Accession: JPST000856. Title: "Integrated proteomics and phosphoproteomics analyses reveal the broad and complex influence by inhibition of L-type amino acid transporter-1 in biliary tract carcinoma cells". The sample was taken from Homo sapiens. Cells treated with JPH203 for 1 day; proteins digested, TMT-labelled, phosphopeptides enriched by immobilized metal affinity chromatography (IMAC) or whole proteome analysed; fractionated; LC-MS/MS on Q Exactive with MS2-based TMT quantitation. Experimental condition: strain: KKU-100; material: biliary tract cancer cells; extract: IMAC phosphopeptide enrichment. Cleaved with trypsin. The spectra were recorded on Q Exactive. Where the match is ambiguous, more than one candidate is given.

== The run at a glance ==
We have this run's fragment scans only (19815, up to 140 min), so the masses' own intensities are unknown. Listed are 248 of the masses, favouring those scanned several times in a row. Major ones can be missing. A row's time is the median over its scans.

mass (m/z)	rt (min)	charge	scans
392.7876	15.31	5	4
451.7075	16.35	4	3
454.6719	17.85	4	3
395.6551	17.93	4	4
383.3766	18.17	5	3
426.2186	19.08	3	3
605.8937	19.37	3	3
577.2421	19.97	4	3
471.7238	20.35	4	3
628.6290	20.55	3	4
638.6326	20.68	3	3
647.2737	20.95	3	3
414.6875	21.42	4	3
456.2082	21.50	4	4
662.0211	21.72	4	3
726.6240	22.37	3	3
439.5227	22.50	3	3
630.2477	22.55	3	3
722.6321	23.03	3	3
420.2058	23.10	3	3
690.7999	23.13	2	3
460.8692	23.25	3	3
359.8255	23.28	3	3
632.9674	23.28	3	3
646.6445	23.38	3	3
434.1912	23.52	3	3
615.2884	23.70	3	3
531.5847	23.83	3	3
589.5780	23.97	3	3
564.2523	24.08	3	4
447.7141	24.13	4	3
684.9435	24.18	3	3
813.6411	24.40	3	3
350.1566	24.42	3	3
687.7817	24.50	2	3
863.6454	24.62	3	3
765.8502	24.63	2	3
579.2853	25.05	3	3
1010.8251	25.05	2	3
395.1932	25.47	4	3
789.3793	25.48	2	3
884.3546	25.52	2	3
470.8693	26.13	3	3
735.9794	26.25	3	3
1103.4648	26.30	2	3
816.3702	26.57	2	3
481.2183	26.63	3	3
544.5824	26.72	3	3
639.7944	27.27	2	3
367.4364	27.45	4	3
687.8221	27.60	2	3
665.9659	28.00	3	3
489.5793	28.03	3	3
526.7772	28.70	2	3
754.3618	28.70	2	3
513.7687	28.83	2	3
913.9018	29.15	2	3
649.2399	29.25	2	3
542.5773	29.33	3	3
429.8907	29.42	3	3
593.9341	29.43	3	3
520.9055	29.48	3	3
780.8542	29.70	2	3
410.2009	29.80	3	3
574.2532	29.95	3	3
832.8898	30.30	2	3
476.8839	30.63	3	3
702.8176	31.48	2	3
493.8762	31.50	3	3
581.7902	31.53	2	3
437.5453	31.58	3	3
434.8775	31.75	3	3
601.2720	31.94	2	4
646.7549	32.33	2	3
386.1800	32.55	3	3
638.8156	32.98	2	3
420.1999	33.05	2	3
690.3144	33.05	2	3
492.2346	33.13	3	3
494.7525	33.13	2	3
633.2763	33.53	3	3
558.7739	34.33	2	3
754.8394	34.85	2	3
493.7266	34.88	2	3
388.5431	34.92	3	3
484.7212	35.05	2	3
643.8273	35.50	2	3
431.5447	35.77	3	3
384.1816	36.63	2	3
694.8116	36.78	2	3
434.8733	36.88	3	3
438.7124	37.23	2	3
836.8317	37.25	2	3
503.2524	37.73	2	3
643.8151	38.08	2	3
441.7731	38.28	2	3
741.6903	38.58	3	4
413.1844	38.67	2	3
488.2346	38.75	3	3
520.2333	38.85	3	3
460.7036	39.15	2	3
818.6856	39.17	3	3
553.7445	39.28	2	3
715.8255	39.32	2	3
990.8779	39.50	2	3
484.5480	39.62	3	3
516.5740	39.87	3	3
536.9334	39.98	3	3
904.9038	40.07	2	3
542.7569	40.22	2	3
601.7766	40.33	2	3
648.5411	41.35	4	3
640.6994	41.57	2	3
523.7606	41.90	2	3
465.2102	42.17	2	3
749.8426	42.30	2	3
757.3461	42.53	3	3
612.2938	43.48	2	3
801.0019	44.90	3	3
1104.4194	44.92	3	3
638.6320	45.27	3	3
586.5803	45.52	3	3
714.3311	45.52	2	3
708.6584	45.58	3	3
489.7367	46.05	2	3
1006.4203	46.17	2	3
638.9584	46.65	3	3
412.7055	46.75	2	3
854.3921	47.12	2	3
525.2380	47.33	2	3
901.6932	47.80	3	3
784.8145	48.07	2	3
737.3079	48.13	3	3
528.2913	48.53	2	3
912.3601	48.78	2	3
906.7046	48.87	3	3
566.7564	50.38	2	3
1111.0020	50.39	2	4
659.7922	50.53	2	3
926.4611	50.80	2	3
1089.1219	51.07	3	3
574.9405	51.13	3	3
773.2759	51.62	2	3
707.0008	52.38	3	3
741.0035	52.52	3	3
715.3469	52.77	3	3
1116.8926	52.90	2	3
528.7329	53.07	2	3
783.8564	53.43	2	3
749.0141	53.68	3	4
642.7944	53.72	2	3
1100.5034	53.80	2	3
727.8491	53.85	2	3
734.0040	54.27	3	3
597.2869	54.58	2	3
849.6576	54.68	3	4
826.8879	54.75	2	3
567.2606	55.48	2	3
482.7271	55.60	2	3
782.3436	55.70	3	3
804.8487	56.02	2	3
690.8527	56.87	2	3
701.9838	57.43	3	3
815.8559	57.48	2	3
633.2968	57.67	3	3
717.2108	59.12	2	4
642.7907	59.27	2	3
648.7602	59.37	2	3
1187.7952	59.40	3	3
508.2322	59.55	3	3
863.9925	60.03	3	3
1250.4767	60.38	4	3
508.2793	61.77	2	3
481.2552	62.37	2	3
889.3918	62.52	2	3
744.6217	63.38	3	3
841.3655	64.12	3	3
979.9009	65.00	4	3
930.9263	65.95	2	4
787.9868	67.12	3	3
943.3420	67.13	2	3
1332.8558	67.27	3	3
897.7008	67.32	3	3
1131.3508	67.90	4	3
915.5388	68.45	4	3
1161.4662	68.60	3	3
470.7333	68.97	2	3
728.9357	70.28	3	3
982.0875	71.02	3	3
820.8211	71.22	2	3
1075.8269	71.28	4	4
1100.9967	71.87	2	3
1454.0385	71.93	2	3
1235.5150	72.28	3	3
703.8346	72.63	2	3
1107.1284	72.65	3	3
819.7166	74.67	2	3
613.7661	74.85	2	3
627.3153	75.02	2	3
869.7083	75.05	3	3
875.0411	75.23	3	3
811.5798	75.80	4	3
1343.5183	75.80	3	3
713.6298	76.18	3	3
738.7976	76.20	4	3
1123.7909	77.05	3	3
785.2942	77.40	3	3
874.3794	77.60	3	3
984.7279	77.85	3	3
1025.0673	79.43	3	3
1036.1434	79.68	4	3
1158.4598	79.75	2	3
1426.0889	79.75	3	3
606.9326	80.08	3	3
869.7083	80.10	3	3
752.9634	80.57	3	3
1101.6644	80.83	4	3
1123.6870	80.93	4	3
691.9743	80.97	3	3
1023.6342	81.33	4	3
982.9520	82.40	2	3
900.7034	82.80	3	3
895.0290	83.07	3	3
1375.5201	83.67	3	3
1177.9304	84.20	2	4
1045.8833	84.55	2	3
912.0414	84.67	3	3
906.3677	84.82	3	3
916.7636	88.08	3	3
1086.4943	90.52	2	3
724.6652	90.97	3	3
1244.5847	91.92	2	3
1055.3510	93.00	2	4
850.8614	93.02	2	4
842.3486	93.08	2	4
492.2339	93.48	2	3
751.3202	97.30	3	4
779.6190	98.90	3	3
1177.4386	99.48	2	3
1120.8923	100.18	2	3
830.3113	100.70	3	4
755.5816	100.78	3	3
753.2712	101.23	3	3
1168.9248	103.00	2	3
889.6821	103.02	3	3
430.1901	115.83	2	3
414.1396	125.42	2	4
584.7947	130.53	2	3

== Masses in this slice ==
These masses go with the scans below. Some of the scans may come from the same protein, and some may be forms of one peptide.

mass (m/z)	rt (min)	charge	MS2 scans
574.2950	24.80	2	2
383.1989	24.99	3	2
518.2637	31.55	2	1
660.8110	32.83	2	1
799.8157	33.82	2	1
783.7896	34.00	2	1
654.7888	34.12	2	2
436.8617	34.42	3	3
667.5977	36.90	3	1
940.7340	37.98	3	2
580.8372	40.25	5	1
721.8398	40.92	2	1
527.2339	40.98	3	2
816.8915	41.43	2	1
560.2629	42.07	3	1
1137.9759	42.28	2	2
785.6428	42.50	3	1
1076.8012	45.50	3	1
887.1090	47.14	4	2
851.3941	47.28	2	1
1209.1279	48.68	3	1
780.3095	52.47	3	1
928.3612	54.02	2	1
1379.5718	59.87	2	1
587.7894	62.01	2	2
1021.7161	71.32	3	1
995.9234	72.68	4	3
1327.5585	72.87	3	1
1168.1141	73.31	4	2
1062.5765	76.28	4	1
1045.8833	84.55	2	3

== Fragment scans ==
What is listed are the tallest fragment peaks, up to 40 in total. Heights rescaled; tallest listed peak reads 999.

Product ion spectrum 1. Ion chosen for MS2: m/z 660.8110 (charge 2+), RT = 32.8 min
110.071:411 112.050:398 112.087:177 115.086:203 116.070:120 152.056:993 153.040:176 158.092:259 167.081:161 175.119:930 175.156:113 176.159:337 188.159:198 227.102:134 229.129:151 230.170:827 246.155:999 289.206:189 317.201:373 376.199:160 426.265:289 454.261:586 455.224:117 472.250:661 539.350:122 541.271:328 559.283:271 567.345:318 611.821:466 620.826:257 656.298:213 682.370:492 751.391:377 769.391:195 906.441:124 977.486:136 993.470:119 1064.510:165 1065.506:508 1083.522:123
What it could be:
1. (+229.16)-SHLDS(+79.97)PEAR: confident
From: RNA-binding protein 42 (RBM42, Q9BTD8)
Fragment matches: 110.07 -> imm(H), 112.09 -> imm(R-NH3), 158.09 -> y1-NH3, 175.12 -> y1, 227.10 -> int(PE), 229.13 -> y2-NH3, 230.17 -> cleaved tag, 246.16 -> y2, 289.21 -> a1, 317.20 -> b1, 376.20 -> b5-H3PO4(2+), 426.27 -> a2, 454.26 -> b2, 455.22 -> y4-NH3, 472.25 -> y4, 539.35 -> a3, 541.27 -> y5-H3PO4, 567.35 -> b3, 611.82 -> p-H3PO4(2+), 656.30 -> y6-H3PO4, 682.37 -> b4, 751.39 -> b5-H3PO4, 906.44 -> y8-H3PO4, 977.49 -> b7-H3PO4

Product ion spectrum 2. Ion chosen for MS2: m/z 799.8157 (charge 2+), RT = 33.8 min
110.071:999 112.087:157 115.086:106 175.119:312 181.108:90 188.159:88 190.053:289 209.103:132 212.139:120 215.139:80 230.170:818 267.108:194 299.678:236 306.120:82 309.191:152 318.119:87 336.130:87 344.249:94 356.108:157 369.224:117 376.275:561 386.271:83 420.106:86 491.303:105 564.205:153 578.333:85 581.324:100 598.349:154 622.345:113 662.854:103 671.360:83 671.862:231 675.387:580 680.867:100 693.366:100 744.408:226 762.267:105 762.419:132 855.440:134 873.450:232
What it could be:
1. (+42.01)-M(+15.99)DDAHES(+79.97)PSDK(+229.16): confident
From: Transcription initiation factor TFIID subunit 11 (TAF11, Q15544)
Fragment matches: 110.07 -> imm(H), 181.11 -> int(AH-CO), 190.05 -> b1, 209.10 -> int(AH), 230.17 -> cleaved tag, 267.11 -> int(HE), 356.11 -> b3-CH4SO, 376.28 -> y1, 420.11 -> b3, 491.30 -> y2, 564.21 -> b5-CH4SO, 578.33 -> y3, 675.39 -> y4, 744.41 -> y5-H3PO4, 873.45 -> y6-H3PO4

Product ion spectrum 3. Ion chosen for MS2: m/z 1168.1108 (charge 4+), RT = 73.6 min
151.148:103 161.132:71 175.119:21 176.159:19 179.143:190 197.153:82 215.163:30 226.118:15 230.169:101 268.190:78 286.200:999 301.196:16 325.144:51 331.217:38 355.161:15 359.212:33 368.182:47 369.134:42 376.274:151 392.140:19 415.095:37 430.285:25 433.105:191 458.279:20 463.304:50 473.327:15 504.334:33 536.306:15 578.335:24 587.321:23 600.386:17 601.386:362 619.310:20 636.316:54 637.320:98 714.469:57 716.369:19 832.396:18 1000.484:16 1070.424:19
What it could be: no reliable match

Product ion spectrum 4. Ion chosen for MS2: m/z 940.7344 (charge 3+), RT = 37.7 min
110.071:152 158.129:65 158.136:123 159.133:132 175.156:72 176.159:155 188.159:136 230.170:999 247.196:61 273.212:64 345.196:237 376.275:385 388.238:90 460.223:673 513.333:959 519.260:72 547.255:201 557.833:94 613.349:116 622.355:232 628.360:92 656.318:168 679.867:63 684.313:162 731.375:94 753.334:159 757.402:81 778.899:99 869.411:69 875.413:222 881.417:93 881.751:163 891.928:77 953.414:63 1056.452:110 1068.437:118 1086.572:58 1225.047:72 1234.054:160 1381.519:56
What it could be:
1. (+229.16)-DDSHS(+79.97)AEDS(+79.97)EDEK(+229.16)EDHK(+229.16): confident
From: Nuclear ubiquitous casein and cyclin-dependent kinase substrate 1 (NUCKS1, Q9H1E3)
Fragment matches: 110.07 -> imm(H), 230.17 -> cleaved tag, 345.20 -> b1, 376.28 -> y1, 460.22 -> b2, 513.33 -> y2, 519.26 -> a3, 547.26 -> b3, 557.83 -> y5(2+), 613.35 -> y6-H2O(2+), 622.36 -> y6(2+), 628.36 -> y3, 656.32 -> a4, 679.87 -> y7(2+), 684.31 -> b4, 731.38 -> int(EDEK(+229.16)), 753.33 -> b5-H3PO4, 757.40 -> y4, 778.90 -> y9-H3PO4(2+), 953.41 -> b7-H3PO4, 1068.44 -> b8-H3PO4

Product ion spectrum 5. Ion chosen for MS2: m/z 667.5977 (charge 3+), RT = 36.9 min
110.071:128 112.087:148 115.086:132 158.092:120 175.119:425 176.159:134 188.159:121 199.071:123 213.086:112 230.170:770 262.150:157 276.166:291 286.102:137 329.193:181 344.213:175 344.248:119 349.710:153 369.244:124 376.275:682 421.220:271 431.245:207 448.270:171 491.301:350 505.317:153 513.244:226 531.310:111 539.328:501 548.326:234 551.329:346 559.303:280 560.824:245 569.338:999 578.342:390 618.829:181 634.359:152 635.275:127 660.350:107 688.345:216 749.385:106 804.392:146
What it could be:
1. (+229.16)-NSQEDS(+79.97)EDS(+79.97)EDK(+229.16): confident
From: Nuclear ubiquitous casein and cyclin-dependent kinase substrate 1 (NUCKS1, Q9H1E3)
Fragment matches: 230.17 -> cleaved tag, 344.21 -> b1, 376.28 -> y1, 431.25 -> b2, 491.30 -> y2, 531.31 -> a3, 559.30 -> b3, 660.35 -> a4, 688.35 -> b4, 804.39 -> y5-H3PO4

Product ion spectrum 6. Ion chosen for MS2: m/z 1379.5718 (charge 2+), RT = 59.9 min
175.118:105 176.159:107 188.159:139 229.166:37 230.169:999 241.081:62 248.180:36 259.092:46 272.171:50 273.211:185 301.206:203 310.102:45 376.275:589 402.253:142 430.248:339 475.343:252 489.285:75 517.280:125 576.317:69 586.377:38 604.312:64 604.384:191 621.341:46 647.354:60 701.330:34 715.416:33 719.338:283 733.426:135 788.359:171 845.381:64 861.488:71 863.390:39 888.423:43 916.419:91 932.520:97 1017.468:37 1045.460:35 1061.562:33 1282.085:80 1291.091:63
What it could be:
1. (+229.16)-AESSDS(+79.97)GAES(+79.97)EEEEAQEEVK(+229.16): confident
From: Acyl-CoA-binding domain-containing protein 5 (ACBD5, Q5T8D3)
Fragment matches: 230.17 -> cleaved tag, 241.08 -> int(EE-H2O), 259.09 -> int(EE), 273.21 -> a1, 301.21 -> b1, 376.28 -> y1, 402.25 -> a2, 430.25 -> b2, 475.34 -> y2, 489.29 -> a3, 517.28 -> b3, 576.32 -> a4, 586.38 -> y3-H2O, 604.31 -> b4, 604.38 -> y3, 701.33 -> b5-H2O, 715.42 -> y4-H2O, 719.34 -> b5, 733.43 -> y4, 788.36 -> b6-H3PO4, 845.38 -> b7-H3PO4, 861.49 -> y5, 916.42 -> b8-H3PO4, 932.52 -> y6, 1045.46 -> b9-H3PO4, 1061.56 -> y7

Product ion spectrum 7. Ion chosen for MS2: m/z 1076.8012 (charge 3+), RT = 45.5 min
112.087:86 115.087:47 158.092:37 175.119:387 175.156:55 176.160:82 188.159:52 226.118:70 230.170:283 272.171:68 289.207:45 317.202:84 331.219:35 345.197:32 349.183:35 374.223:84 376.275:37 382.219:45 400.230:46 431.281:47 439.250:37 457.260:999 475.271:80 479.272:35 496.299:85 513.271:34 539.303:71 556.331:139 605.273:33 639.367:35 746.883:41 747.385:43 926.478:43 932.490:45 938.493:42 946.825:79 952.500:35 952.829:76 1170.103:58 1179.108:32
What it could be: no reliable match

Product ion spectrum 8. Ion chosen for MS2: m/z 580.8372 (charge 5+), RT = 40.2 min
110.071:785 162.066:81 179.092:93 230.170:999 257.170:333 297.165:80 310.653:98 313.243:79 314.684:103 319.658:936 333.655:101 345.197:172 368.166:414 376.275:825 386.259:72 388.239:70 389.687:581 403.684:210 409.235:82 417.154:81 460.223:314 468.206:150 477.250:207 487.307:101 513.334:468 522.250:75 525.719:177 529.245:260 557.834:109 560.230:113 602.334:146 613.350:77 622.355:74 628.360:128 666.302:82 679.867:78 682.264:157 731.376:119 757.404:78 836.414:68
Against scan 4, the neutral mass is about 79.97 Da heavier. Shared peaks include that scan's b2, y1, y2, y3, y4, y5(2+), y6(2+) and y7(2+).
What it could be:
1. (+229.16)-DDS(+79.97)HS(+79.97)AEDS(+79.97)EDEK(+229.16)EDHK(+229.16): confident
From: Nuclear ubiquitous casein and cyclin-dependent kinase substrate 1 (NUCKS1, Q9H1E3)
Fragment matches: 110.07 -> imm(H), 230.17 -> cleaved tag, 257.17 -> y2(2+), 314.68 -> y3(2+), 333.66 -> b4-H3PO4(2+), 345.20 -> b1, 376.28 -> y1, 417.15 -> b5-H3PO4(2+), 460.22 -> b2, 487.31 -> int(EK(+229.16)), 513.33 -> y2, 529.25 -> b3-H3PO4, 557.83 -> y5(2+), 602.33 -> int(DEK(+229.16)), 613.35 -> y6-H2O(2+), 622.36 -> y6(2+), 628.36 -> y3, 666.30 -> b4-H3PO4, 679.87 -> y7(2+), 731.38 -> int(EDEK(+229.16)), 757.40 -> y4, 836.41 -> y10-H3PO4(2+)

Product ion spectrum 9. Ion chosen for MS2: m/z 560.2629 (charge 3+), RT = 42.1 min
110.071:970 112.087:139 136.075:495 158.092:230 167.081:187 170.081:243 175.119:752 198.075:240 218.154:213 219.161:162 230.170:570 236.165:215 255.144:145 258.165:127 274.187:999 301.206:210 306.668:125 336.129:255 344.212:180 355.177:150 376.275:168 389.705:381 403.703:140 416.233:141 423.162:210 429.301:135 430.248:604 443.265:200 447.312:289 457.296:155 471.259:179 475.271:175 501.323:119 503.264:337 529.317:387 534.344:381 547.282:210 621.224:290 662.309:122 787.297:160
What it could be:
1. (+229.16)-EGSHS(+79.97)PLDSADVR: probable
From: G-protein-signaling modulator 1 (GPSM1, Q86YR5)
Fragment matches: 110.07 -> imm(H), 112.09 -> imm(R-NH3), 158.09 -> y1-NH3, 175.12 -> y1, 230.17 -> cleaved tag, 274.19 -> y2, 355.18 -> b5-H3PO4(2+), 403.70 -> b6-H3PO4(2+), 416.23 -> b2, 475.27 -> a3, 503.26 -> b3, 547.28 -> y5, 662.31 -> y6

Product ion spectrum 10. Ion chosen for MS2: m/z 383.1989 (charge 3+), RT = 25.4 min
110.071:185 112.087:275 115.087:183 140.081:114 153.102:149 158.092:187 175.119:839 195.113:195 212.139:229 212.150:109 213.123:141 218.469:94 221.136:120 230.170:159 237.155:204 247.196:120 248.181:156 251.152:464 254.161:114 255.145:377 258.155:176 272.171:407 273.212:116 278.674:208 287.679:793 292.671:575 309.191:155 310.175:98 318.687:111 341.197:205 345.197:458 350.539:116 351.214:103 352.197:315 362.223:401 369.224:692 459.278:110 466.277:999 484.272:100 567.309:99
What it could be:
1. (+229.16)-DRT(+79.97)PPPR: confident
From: Putative ribosomal protein eS26-like (RPS26P11, Q5JNZ5) (or a close relative)
Fragment matches: 112.09 -> imm(R-NH3), 158.09 -> y1-NH3, 175.12 -> y1, 195.11 -> int(PP), 230.17 -> cleaved tag, 251.15 -> b2(2+), 254.16 -> y2-H2O, 255.15 -> y2-NH3, 272.17 -> y2, 292.67 -> b3-H3PO4(2+), 341.20 -> b4-H3PO4(2+), 345.20 -> b1, 350.54 -> p-H3PO4(3+), 351.21 -> y3-H2O, 352.20 -> y3-NH3, 369.22 -> y3, 466.28 -> y4, 484.27 -> b2-NH3

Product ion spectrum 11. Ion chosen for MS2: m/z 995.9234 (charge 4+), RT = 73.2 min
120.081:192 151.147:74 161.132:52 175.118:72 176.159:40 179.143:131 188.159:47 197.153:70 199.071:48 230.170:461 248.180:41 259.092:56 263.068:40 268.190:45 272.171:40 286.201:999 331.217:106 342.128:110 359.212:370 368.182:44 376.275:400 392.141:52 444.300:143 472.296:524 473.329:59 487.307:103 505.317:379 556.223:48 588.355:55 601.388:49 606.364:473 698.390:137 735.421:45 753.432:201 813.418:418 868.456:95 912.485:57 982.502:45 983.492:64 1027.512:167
What it could be:
1. (+229.16)-EIPEDVDM(+15.99)EEEK(+229.16)ES(+79.97)EDS(+79.97)DEENDFTEK(+229.16): probable
From: WD repeat-containing protein 75 (WDR75, Q8IWA0)
Fragment matches: 120.08 -> imm(F), 230.17 -> cleaved tag, 259.09 -> int(EE), 263.07 -> int(DM(+15.99)), 331.22 -> a1, 342.13 -> int(PED), 359.21 -> b1, 376.28 -> y1, 444.30 -> a2, 472.30 -> b2, 487.31 -> y2-H2O, 505.32 -> y2, 556.22 -> int(PEDVD), 588.36 -> y3-H2O, 606.36 -> y3, 698.39 -> b4, 735.42 -> y4-H2O, 753.43 -> y4, 813.42 -> b5, 868.46 -> y5, 912.49 -> b6, 982.50 -> y6, 1027.51 -> b7

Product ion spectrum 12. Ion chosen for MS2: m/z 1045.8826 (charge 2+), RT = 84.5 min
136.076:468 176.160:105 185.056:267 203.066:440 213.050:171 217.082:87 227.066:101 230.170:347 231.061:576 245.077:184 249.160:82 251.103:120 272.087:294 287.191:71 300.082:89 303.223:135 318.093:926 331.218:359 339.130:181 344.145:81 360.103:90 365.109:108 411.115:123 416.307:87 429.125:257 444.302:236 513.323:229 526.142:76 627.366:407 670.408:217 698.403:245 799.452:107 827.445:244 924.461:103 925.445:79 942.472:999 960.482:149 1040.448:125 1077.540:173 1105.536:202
What it could be:
1. (+229.16)-TLS(+79.97)NAEDYLDDEDS(+79.97)D: confident
From: Osteoclast-stimulating factor 1 (OSTF1, Q92882)
Fragment matches: 136.08 -> imm(Y), 203.07 -> y2-H3PO4, 217.08 -> int(ED-CO), 227.07 -> int(ED-H2O), 230.17 -> cleaved tag, 231.06 -> int(DD), 245.08 -> int(ED), 303.22 -> a1, 318.09 -> y3-H3PO4, 331.22 -> b1, 344.15 -> int(LDD), 360.10 -> int(DDE), 416.31 -> a2, 444.30 -> b2, 513.32 -> b3-H3PO4, 627.37 -> b4-H3PO4, 698.40 -> b5-H3PO4, 827.45 -> b6-H3PO4, 942.47 -> b7-H3PO4, 1040.45 -> b7, 1105.54 -> b8-H3PO4

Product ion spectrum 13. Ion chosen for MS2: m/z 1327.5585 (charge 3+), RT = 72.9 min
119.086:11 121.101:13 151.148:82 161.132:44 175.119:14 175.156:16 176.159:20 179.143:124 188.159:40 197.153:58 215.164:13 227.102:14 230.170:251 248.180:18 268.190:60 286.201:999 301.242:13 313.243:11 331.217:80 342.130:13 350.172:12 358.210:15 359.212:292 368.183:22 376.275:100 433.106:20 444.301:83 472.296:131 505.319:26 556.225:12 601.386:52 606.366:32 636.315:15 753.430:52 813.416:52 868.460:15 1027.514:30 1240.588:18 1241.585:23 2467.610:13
Same neutral mass as scan 11, in a different charge state and at about the same time. Shared peaks include scan 11's b2, b5, b7, y1, y2, y3, y4 and y5.
What it could be:
1. (+229.16)-EIPEDVDM(+15.99)EEEK(+229.16)ES(+79.97)EDS(+79.97)DEENDFTEK(+229.16): probable
From: WD repeat-containing protein 75 (WDR75, Q8IWA0)
Fragment matches: 230.17 -> cleaved tag, 331.22 -> a1, 342.13 -> int(PED), 359.21 -> b1, 376.28 -> y1, 444.30 -> a2, 472.30 -> b2, 505.32 -> y2, 556.23 -> int(PEDVD), 606.37 -> y3, 753.43 -> y4, 813.42 -> b5, 868.46 -> y5, 1027.51 -> b7, 1240.59 -> y8, 1241.59 -> y8 M+1

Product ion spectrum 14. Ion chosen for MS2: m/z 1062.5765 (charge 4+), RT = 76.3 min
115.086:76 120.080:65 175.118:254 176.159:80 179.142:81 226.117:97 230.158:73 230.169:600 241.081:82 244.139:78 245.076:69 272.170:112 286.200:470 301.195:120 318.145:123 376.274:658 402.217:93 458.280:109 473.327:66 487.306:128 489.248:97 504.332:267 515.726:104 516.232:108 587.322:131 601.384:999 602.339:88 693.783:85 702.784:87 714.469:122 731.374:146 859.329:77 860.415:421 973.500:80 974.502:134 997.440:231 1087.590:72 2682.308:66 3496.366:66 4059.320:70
What it could be: unassigned

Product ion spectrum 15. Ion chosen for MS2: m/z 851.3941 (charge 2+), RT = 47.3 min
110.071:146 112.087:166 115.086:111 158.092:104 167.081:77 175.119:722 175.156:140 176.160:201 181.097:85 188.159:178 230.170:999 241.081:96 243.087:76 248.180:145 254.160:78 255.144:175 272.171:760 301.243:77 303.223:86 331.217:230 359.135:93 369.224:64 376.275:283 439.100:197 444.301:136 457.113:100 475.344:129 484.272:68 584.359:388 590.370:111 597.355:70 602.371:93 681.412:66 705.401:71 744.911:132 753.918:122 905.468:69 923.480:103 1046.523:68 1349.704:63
What it could be:
1. (+229.16)-TLGTPT(+79.97)QPGST(+79.97)PR: unlikely
2. (+229.16)-TLGTPTQPGS(+79.97)T(+79.97)PR: unlikely
3. (+229.16)-TLGT(+79.97)PTQPGST(+79.97)PR: unlikely
The peaks do not settle the modification site.
From: Nucleoporin NUP35 (NUP35, Q8NFH5)
Fragment matches (first sequence): 112.09 -> imm(R-NH3), 158.09 -> y1-NH3, 175.12 -> y1, 230.17 -> cleaved tag, 254.16 -> y2-H2O, 255.14 -> y2-NH3, 272.17 -> y2, 303.22 -> a1, 331.22 -> b1, 444.30 -> b2, 584.36 -> b4-H2O, 602.37 -> b4, 681.41 -> b5-H2O

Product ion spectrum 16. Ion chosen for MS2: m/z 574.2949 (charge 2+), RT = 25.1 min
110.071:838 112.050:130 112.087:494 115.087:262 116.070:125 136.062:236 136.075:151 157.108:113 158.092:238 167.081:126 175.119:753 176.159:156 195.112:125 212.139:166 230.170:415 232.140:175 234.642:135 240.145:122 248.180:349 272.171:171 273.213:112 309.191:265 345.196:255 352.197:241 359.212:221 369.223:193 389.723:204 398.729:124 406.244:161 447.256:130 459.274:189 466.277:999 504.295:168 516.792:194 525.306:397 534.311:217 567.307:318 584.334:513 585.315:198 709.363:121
The same neutral mass as scan 10, at another charge and at about the same time. The peaks in common include that scan's b1, y1, y2, y3 and y4.
What it could be:
1. (+229.16)-DRT(+79.97)PPPR: confident
From: Putative ribosomal protein eS26-like (RPS26P11, Q5JNZ5) (or a close relative)
Fragment matches: 112.09 -> imm(R-NH3), 157.11 -> y1-H2O, 158.09 -> y1-NH3, 175.12 -> y1, 230.17 -> cleaved tag, 272.17 -> y2, 345.20 -> b1, 352.20 -> y3-NH3, 369.22 -> y3, 389.72 -> b5-H3PO4(2+), 466.28 -> y4, 525.31 -> p-H3PO4(2+), 584.33 -> b3-H3PO4

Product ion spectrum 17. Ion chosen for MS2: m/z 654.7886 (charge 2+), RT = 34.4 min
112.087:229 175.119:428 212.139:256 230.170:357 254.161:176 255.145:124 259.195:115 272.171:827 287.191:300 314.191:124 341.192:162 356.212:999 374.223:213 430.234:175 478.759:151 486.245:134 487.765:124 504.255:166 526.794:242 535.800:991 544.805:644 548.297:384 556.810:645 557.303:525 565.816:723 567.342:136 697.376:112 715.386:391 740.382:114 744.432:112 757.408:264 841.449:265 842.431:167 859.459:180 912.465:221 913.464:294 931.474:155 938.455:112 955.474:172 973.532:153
What it could be:
1. (+229.16)-GS(+79.97)PRYS(+79.97)PR: probable
2. (+229.16)-GSPRY(+79.97)S(+79.97)PR: unlikely
The peaks do not settle the modification site.
From: Serine/arginine-rich splicing factor 1 (SRSF1, Q07955)
Fragment matches (first sequence): 112.09 -> imm(R-NH3), 175.12 -> y1, 230.17 -> cleaved tag, 254.16 -> y2-H2O, 255.15 -> y2-NH3, 259.20 -> a1, 272.17 -> y2, 287.19 -> b1, 341.19 -> y3-H3PO4, 356.21 -> b2-H3PO4, 504.26 -> y4-H3PO4, 757.41 -> y6-H3PO4

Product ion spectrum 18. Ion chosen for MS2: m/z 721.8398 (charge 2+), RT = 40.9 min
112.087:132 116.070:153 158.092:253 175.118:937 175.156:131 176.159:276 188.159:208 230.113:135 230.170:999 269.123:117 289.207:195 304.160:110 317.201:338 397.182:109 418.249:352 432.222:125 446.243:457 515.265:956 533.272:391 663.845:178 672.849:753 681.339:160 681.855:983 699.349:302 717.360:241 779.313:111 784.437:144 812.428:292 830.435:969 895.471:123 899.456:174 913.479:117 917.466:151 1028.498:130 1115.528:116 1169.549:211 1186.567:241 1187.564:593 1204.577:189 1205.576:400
What it could be:
1. (+229.16)-SES(+79.97)PSLTQER: probable
From: Fanconi anemia group D2 protein (FANCD2, Q9BXW9)
Fragment matches: 112.09 -> imm(R-NH3), 158.09 -> y1-NH3, 175.12 -> y1, 230.11 -> int(TQ), 230.17 -> cleaved tag, 289.21 -> a1, 304.16 -> y2, 317.20 -> b1, 418.25 -> a2, 432.22 -> y3, 446.24 -> b2, 515.27 -> b3-H3PO4, 672.85 -> p-H3PO4(2+), 699.35 -> b5-H3PO4, 779.31 -> b5-H2O, 812.43 -> b6-H3PO4, 830.44 -> y7, 899.46 -> y8-H3PO4, 913.48 -> b7-H3PO4, 1028.50 -> y9-H3PO4

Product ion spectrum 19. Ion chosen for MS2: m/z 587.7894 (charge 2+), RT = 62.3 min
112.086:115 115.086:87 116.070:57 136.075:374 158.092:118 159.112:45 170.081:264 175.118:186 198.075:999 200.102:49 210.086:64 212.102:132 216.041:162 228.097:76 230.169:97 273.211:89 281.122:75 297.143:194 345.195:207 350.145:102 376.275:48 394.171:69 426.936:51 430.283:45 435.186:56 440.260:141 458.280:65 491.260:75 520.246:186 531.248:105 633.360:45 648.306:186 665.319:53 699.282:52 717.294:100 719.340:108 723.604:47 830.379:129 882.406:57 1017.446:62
What it could be:
1. (+229.16)-DLDS(+79.97)IFR: possible
From: KxDL motif-containing protein 1 (KXD1, Q9BQD3), if the peptide is right
Fragment matches: 112.09 -> imm(R-NH3), 158.09 -> y1-NH3, 175.12 -> y1, 230.17 -> cleaved tag, 345.20 -> b1, 350.15 -> y5-H2O(2+), 430.28 -> a2, 458.28 -> b2, 699.28 -> y5-H2O, 717.29 -> y5, 830.38 -> y6

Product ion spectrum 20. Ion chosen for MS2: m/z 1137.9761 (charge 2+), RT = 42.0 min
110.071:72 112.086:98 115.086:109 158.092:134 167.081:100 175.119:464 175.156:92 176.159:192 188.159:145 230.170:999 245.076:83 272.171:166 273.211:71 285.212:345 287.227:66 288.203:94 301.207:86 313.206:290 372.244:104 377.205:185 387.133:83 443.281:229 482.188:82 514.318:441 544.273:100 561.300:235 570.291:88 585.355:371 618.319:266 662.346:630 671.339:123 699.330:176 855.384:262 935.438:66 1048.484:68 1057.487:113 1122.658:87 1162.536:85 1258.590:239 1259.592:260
What it could be:
1. (+229.16)-M(+15.99)PC(+57.02)ESS(+79.97)PPESADTPTSTR: likely
2. (+229.16)-M(+15.99)PC(+57.02)ES(+79.97)SPPESADTPTSTR: unlikely
The peaks do not settle the modification site.
From: Proliferation marker protein Ki-67 (MKI67, P46013)
Fragment matches (first sequence): 112.09 -> imm(R-NH3), 158.09 -> y1-NH3, 175.12 -> y1, 230.17 -> cleaved tag, 377.21 -> b1, 387.13 -> int(PC(+57.02)E), 544.27 -> y5-NH3, 561.30 -> y5, 570.29 -> b3-CH4SO, 662.35 -> y6, 699.33 -> b4-CH4SO, 935.44 -> y9, 1258.59 -> y12, 1259.59 -> y12 M+1

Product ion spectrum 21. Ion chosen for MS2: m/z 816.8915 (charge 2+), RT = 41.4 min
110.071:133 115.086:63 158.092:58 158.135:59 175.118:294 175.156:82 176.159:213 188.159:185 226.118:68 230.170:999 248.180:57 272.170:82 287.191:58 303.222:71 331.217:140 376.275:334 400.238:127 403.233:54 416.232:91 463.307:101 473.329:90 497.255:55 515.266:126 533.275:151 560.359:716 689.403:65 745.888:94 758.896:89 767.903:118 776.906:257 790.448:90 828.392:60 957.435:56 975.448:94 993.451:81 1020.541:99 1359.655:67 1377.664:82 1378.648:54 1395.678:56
What it could be:
1. (+229.16)-TS(+79.97)DTETEPSK(+229.16): likely
2. (+229.16)-TSDT(+79.97)ETEPSK(+229.16): unlikely
The peaks do not settle the modification site.
From: Proliferation marker protein Ki-67 (MKI67, P46013)
Fragment matches (first sequence): 230.17 -> cleaved tag, 303.22 -> a1, 331.22 -> b1, 376.28 -> y1, 400.24 -> b2-H3PO4, 463.31 -> y2, 515.27 -> b3-H3PO4, 560.36 -> y3, 689.40 -> y4, 767.90 -> p-H3PO4(2+), 790.45 -> y5, 975.45 -> b7-H3PO4, 1020.54 -> y7

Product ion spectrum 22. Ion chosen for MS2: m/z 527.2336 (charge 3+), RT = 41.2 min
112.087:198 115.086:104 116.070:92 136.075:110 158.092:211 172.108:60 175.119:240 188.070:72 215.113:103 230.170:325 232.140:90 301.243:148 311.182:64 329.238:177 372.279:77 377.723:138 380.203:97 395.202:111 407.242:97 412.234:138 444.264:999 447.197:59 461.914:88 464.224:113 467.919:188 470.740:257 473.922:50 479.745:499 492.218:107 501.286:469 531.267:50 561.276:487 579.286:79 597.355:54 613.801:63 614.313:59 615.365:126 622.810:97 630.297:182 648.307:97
What it could be:
1. (+229.16)-VDGPRS(+79.97)PS(+79.97)YGR: confident
From: Serine/arginine-rich splicing factor 1 (SRSF1, Q07955)
Fragment matches: 112.09 -> imm(R-NH3), 136.08 -> imm(Y), 158.09 -> y1-NH3, 175.12 -> y1, 215.11 -> y2-NH3, 230.17 -> cleaved tag, 232.14 -> y2, 301.24 -> a1, 311.18 -> int(GPR), 329.24 -> b1, 377.72 -> b5(2+), 395.20 -> y3, 412.23 -> b6-H3PO4(2+), 444.26 -> b2, 464.22 -> y4-H3PO4, 501.29 -> b3, 561.28 -> y5-H3PO4

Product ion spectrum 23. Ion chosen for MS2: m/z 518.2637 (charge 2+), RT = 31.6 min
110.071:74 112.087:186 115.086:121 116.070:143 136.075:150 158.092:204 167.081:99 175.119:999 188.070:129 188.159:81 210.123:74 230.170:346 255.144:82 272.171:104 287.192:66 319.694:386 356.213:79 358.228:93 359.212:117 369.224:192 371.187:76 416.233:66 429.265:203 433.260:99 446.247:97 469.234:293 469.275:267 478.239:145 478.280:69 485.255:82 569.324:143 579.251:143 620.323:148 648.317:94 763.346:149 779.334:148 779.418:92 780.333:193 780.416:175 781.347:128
What it could be:
1. (+229.16)-GAAAS(+79.97)PPR: confident
From: Protein downstream neighbor of Son (DONSON, Q9NYP3)
Fragment matches: 112.09 -> imm(R-NH3), 158.09 -> y1-NH3, 175.12 -> y1, 230.17 -> cleaved tag, 255.14 -> y2-NH3, 272.17 -> y2, 287.19 -> b1, 358.23 -> b2, 369.22 -> y3, 429.27 -> b3, 469.28 -> p-H3PO4(2+), 569.32 -> b5-H3PO4

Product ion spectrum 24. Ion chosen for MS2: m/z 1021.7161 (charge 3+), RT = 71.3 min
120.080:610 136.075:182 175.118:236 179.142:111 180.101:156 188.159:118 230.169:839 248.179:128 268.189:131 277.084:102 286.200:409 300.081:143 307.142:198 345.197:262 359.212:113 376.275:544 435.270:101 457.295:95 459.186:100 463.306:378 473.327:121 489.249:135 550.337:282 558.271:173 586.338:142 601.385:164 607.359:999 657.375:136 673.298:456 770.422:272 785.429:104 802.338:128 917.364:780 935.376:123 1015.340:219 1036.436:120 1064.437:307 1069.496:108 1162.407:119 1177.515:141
What it could be:
1. (+229.16)-DSGS(+79.97)DEDFLM(+15.99)EDDDDS(+79.97)DYGSSK(+229.16): probable
From: Nuclear ubiquitous casein and cyclin-dependent kinase substrate 1 (NUCKS1, Q9H1E3)
Fragment matches: 120.08 -> imm(F), 136.08 -> imm(Y), 230.17 -> cleaved tag, 277.08 -> int(M(+15.99)E), 345.20 -> b1, 376.28 -> y1, 463.31 -> y2, 489.25 -> b3, 550.34 -> y3, 558.27 -> b4-H3PO4, 607.36 -> y4, 673.30 -> b5-H3PO4, 770.42 -> y5, 802.34 -> b6-H3PO4, 917.36 -> b7-H3PO4, 1015.34 -> b7, 1064.44 -> b8-H3PO4, 1069.50 -> y8-H3PO4, 1162.41 -> b8, 1177.52 -> b9-H3PO4

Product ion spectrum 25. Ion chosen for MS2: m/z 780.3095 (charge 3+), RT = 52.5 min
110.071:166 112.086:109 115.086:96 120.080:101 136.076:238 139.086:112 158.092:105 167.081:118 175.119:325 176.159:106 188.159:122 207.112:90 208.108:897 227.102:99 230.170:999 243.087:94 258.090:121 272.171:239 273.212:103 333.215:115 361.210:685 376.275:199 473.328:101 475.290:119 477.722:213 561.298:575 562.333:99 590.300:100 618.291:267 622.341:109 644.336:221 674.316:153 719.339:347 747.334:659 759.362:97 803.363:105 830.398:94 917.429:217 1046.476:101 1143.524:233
What it could be:
1. (+229.16)-MPC(+57.02)ESS(+79.97)PPESADT(+79.97)PTSTR: probable
2. (+229.16)-MPC(+57.02)ES(+79.97)SPPESADT(+79.97)PTSTR: unlikely
The peaks do not settle the modification site.
From: Proliferation marker protein Ki-67 (MKI67, P46013)
Fragment matches (first sequence): 112.09 -> imm(R-NH3), 158.09 -> y1-NH3, 175.12 -> y1, 227.10 -> int(PE), 230.17 -> cleaved tag, 258.09 -> int(PC(+57.02)), 333.22 -> a1, 361.21 -> b1, 561.30 -> y5, 590.30 -> a3, 618.29 -> b3, 644.34 -> y6-H3PO4, 719.34 -> a4, 747.33 -> b4, 759.36 -> y7-H3PO4, 830.40 -> y8-H3PO4, 917.43 -> y9-H3PO4, 1046.48 -> y10-H3PO4, 1143.52 -> y11-H3PO4

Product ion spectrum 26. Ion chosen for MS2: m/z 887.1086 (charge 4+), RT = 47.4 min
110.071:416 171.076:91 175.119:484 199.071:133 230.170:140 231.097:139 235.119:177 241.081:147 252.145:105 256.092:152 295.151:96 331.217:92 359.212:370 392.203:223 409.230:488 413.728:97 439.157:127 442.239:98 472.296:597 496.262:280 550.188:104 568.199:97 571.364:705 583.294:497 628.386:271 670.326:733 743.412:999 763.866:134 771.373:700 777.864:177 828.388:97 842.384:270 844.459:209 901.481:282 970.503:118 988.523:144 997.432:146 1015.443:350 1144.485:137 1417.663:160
What it could be:
1. (+229.16)-ELVGDTGSQEGDHEPS(+79.97)GS(+79.97)ETEEDTSSSPHR: likely
2. (+229.16)-ELVGDTGSQEGDHEPSGS(+79.97)ET(+79.97)EEDTSSSPHR: unlikely
3. (+229.16)-ELVGDTGSQEGDHEPS(+79.97)GSET(+79.97)EEDTSSSPHR: unlikely
The peaks do not settle the modification site.
From: Small integral membrane protein 13 (SMIM13, P0DJ93)
Fragment matches (first sequence): 110.07 -> imm(H), 175.12 -> y1, 230.17 -> cleaved tag, 231.10 -> int(ET), 235.12 -> int(PH), 295.15 -> y2-NH3, 331.22 -> a1, 359.21 -> b1, 392.20 -> y3-NH3, 409.23 -> y3, 439.16 -> int(EGDH), 472.30 -> b2, 496.26 -> y4, 571.36 -> b3, 583.29 -> y5, 628.39 -> b4, 670.33 -> y6, 743.41 -> b5, 771.37 -> y7, 777.86 -> b13(2+), 842.38 -> b14(2+), 844.46 -> b6, 901.48 -> b7, 970.50 -> b8-H2O, 997.43 -> y9-H2O, 1015.44 -> y9, 1144.49 -> y10, 1417.66 -> b12

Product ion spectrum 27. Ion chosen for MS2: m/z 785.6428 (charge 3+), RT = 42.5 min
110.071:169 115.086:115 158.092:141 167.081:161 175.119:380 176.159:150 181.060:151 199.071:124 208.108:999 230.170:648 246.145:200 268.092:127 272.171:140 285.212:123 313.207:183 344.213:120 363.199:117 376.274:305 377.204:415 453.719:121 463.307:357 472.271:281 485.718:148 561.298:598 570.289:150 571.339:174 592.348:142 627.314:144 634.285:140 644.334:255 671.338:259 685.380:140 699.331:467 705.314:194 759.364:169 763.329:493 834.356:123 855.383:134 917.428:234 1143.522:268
Against scan 25, the neutral mass is about 16.00 Da heavier. Recurring here: that scan's y1 and y5. Moved by the same mass: scan 25's b1 to 377.20, b3 to 634.29, b4 to 763.33.
What it could be:
1. (+229.16)-M(+15.99)PC(+57.02)ESS(+79.97)PPESADT(+79.97)PTSTR: likely
2. (+229.16)-M(+15.99)PC(+57.02)ES(+79.97)SPPESADT(+79.97)PTSTR: unlikely
The peaks do not settle the modification site.
From: Proliferation marker protein Ki-67 (MKI67, P46013)
Fragment matches (first sequence): 158.09 -> y1-NH3, 175.12 -> y1, 230.17 -> cleaved tag, 363.20 -> y3, 377.20 -> b1, 561.30 -> y5, 570.29 -> b3-CH4SO, 634.29 -> b3, 644.33 -> y6-H3PO4, 699.33 -> b4-CH4SO, 759.36 -> y7-H3PO4, 763.33 -> b4, 917.43 -> y9-H3PO4, 1143.52 -> y11-H3PO4

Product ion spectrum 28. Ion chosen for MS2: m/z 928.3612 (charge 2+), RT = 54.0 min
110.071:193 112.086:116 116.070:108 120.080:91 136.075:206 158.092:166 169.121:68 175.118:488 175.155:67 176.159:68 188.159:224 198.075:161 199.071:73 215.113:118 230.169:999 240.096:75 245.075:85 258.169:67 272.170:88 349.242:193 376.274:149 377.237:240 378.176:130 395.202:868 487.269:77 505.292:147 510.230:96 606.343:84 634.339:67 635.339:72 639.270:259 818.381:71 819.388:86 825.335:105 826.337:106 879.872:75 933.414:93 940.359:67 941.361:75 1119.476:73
What it could be:
1. (+229.16)-FQES(+79.97)DDADEDYGR: confident
From: Nuclear ubiquitous casein and cyclin-dependent kinase substrate 1 (NUCKS1, Q9H1E3)
Fragment matches: 112.09 -> imm(R-NH3), 120.08 -> imm(F), 136.08 -> imm(Y), 158.09 -> y1-NH3, 175.12 -> y1, 215.11 -> y2-NH3, 230.17 -> cleaved tag, 245.08 -> int(DE), 349.24 -> a1, 377.24 -> b1, 378.18 -> y3-NH3, 395.20 -> y3, 505.29 -> b2, 510.23 -> y4, 606.34 -> a3, 634.34 -> b3, 639.27 -> y5, 818.38 -> b5-H3PO4, 825.34 -> y7, 826.34 -> y7 M+1, 933.41 -> b6-H3PO4, 940.36 -> y8, 941.36 -> y8 M+1, 1119.48 -> b8-H3PO4

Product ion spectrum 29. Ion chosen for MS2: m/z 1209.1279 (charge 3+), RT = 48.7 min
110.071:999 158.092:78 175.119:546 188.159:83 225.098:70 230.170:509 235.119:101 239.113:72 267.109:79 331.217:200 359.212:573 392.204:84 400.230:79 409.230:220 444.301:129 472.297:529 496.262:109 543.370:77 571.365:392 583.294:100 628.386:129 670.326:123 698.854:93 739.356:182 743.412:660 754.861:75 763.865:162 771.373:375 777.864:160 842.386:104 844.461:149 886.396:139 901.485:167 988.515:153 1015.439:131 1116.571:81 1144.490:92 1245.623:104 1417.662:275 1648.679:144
What it could be:
1. (+229.16)-ELVGDTGSQEGDHEPS(+79.97)GS(+79.97)ET(+79.97)EEDTSSSPHR: probable
From: Small integral membrane protein 13 (SMIM13, P0DJ93)
Fragment matches: 110.07 -> imm(H), 158.09 -> y1-NH3, 175.12 -> y1, 230.17 -> cleaved tag, 235.12 -> int(PH), 239.11 -> int(HE-CO), 267.11 -> int(HE), 331.22 -> a1, 359.21 -> b1, 392.20 -> y3-NH3, 409.23 -> y3, 444.30 -> a2, 472.30 -> b2, 496.26 -> y4, 543.37 -> a3, 571.37 -> b3, 583.29 -> y5, 628.39 -> b4, 670.33 -> y6, 743.41 -> b5, 771.37 -> y7, 777.86 -> b13(2+), 842.39 -> b14(2+), 844.46 -> b6, 886.40 -> y8, 901.49 -> b7, 988.52 -> b8, 1015.44 -> y9, 1116.57 -> b9, 1144.49 -> y10, 1245.62 -> b10, 1417.66 -> b12

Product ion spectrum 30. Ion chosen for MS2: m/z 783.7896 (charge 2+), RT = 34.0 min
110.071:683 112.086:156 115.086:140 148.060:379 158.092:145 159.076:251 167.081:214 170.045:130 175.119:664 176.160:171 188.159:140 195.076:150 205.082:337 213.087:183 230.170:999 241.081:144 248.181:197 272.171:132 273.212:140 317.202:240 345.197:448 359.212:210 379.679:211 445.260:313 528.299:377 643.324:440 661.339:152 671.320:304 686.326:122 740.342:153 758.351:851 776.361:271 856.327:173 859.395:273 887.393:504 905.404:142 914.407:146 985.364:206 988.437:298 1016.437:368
What it could be:
1. (+229.16)-SQT(+79.97)DDEEM(+15.99)TGE: confident
From: KxDL motif-containing protein 1 (KXD1, Q9BQD3)
Fragment matches: 148.06 -> y1, 205.08 -> y2, 230.17 -> cleaved tag, 317.20 -> b1, 445.26 -> b2, 528.30 -> b3-H3PO4, 643.32 -> b4-H3PO4, 758.35 -> b5-H3PO4, 856.33 -> b5, 887.39 -> b6-H3PO4, 985.36 -> b6, 1016.44 -> b7-H3PO4

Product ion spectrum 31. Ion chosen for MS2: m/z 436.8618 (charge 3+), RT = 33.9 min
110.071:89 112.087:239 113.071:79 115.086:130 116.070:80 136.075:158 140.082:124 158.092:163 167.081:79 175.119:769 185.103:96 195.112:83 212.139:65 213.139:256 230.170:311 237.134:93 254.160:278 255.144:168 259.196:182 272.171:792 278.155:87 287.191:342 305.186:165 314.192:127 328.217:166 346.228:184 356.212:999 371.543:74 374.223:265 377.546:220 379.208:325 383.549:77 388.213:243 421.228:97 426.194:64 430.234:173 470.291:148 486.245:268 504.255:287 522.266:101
The same neutral mass as scan 17, at another charge and at about the same time. The peaks in common include that scan's b1, y1 and y2.
What it could be:
1. (+229.16)-GS(+79.97)PRYS(+79.97)PR: probable
From: Serine/arginine-rich splicing factor 1 (SRSF1, Q07955)
Fragment matches: 112.09 -> imm(R-NH3), 136.08 -> imm(Y), 158.09 -> y1-NH3, 175.12 -> y1, 230.17 -> cleaved tag, 254.16 -> y2-H2O, 255.14 -> y2-NH3, 259.20 -> a1, 272.17 -> y2, 287.19 -> b1, 305.19 -> b4-H3PO4(2+), 356.21 -> b2-H3PO4, 379.21 -> y6-H3PO4(2+), 426.19 -> a2, 504.26 -> y4-H3PO4

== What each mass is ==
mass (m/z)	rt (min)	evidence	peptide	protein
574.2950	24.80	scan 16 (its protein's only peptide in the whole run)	(+229.16)-DRT(+79.97)PPPR	RPS26P11 (or a close relative) (rests on one peptide)
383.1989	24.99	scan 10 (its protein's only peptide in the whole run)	(+229.16)-DRT(+79.97)PPPR	RPS26P11 (or a close relative) (rests on one peptide)
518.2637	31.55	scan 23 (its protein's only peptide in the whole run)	(+229.16)-GAAAS(+79.97)PPR	DONSON (rests on one peptide)
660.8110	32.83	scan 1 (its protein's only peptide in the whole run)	(+229.16)-SHLDS(+79.97)PEAR	RBM42 (rests on one peptide)
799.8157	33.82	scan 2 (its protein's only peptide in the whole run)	(+42.01)-M(+15.99)DDAHES(+79.97)PSDK(+229.16)	TAF11 (rests on one peptide)
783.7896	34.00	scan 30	(+229.16)-SQT(+79.97)DDEEM(+15.99)TGE	KXD1
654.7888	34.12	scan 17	(+229.16)-GS(+79.97)PRYS(+79.97)PR (site uncertain)	SRSF1
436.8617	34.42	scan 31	(+229.16)-GS(+79.97)PRYS(+79.97)PR	SRSF1
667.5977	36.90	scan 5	(+229.16)-NSQEDS(+79.97)EDS(+79.97)EDK(+229.16)	NUCKS1
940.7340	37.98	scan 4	(+229.16)-DDSHS(+79.97)AEDS(+79.97)EDEK(+229.16)EDHK(+229.16)	NUCKS1
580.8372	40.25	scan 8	(+229.16)-DDS(+79.97)HS(+79.97)AEDS(+79.97)EDEK(+229.16)EDHK(+229.16)	NUCKS1
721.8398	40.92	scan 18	(+229.16)-SES(+79.97)PSLTQER	FANCD2
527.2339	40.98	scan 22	(+229.16)-VDGPRS(+79.97)PS(+79.97)YGR	SRSF1
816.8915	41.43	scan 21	(+229.16)-TS(+79.97)DTETEPSK(+229.16) (site uncertain)	MKI67
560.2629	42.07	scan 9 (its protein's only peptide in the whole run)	(+229.16)-EGSHS(+79.97)PLDSADVR	GPSM1 (rests on one peptide)
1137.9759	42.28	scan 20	(+229.16)-M(+15.99)PC(+57.02)ESS(+79.97)PPESADTPTSTR (site uncertain)	MKI67
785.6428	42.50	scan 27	(+229.16)-M(+15.99)PC(+57.02)ESS(+79.97)PPESADT(+79.97)PTSTR (site uncertain)	MKI67
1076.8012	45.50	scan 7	unlabelled	-
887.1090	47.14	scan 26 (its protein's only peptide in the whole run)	(+229.16)-ELVGDTGSQEGDHEPS(+79.97)GS(+79.97)ETEEDTSSSPHR (site uncertain)	SMIM13 (rests on one peptide)
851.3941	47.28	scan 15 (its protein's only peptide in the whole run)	(+229.16)-TLGTPT(+79.97)QPGST(+79.97)PR (site uncertain)	NUP35 (rests on one peptide)
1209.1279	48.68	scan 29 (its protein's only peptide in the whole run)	(+229.16)-ELVGDTGSQEGDHEPS(+79.97)GS(+79.97)ET(+79.97)EEDTSSSPHR	SMIM13 (rests on one peptide)
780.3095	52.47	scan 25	(+229.16)-MPC(+57.02)ESS(+79.97)PPESADT(+79.97)PTSTR (site uncertain)	MKI67
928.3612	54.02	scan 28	(+229.16)-FQES(+79.97)DDADEDYGR	NUCKS1
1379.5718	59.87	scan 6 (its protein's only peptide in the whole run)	(+229.16)-AESSDS(+79.97)GAES(+79.97)EEEEAQEEVK(+229.16)	ACBD5 (rests on one peptide)
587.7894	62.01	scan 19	(+229.16)-DLDS(+79.97)IFR (only a guess)	KXD1, if the peptide is right
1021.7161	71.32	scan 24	(+229.16)-DSGS(+79.97)DEDFLM(+15.99)EDDDDS(+79.97)DYGSSK(+229.16)	NUCKS1
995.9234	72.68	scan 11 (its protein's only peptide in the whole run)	(+229.16)-EIPEDVDM(+15.99)EEEK(+229.16)ES(+79.97)EDS(+79.97)DEENDFTEK(+229.16)	WDR75 (rests on one peptide)
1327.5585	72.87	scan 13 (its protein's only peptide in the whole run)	(+229.16)-EIPEDVDM(+15.99)EEEK(+229.16)ES(+79.97)EDS(+79.97)DEENDFTEK(+229.16)	WDR75 (rests on one peptide)
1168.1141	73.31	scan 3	unlabelled	-
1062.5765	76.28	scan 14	unlabelled	-
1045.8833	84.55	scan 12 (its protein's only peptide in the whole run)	(+229.16)-TLS(+79.97)NAEDYLDDEDS(+79.97)D	OSTF1 (rests on one peptide)

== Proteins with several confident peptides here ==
- Scans 4, 5, 8, 24 and 28: 4 peptides of Nuclear ubiquitous casein and cyclin-dependent kinase substrate 1 (NUCKS1, Q9H1E3). These scans cover residues 16-28, 53-64, 71-87 and 129-150 of its 243 residues.
- Scans 17, 22 and 31: 2 peptides of Serine/arginine-rich splicing factor 1 (SRSF1, Q07955). These scans cover residues 194-204 and 233-240 of its 248 residues.
- Scans 20, 21, 25 and 27: 2 peptides of Proliferation marker protein Ki-67 (MKI67, P46013). These scans cover residues 858-867 and 1371-1388 of its 3256 residues.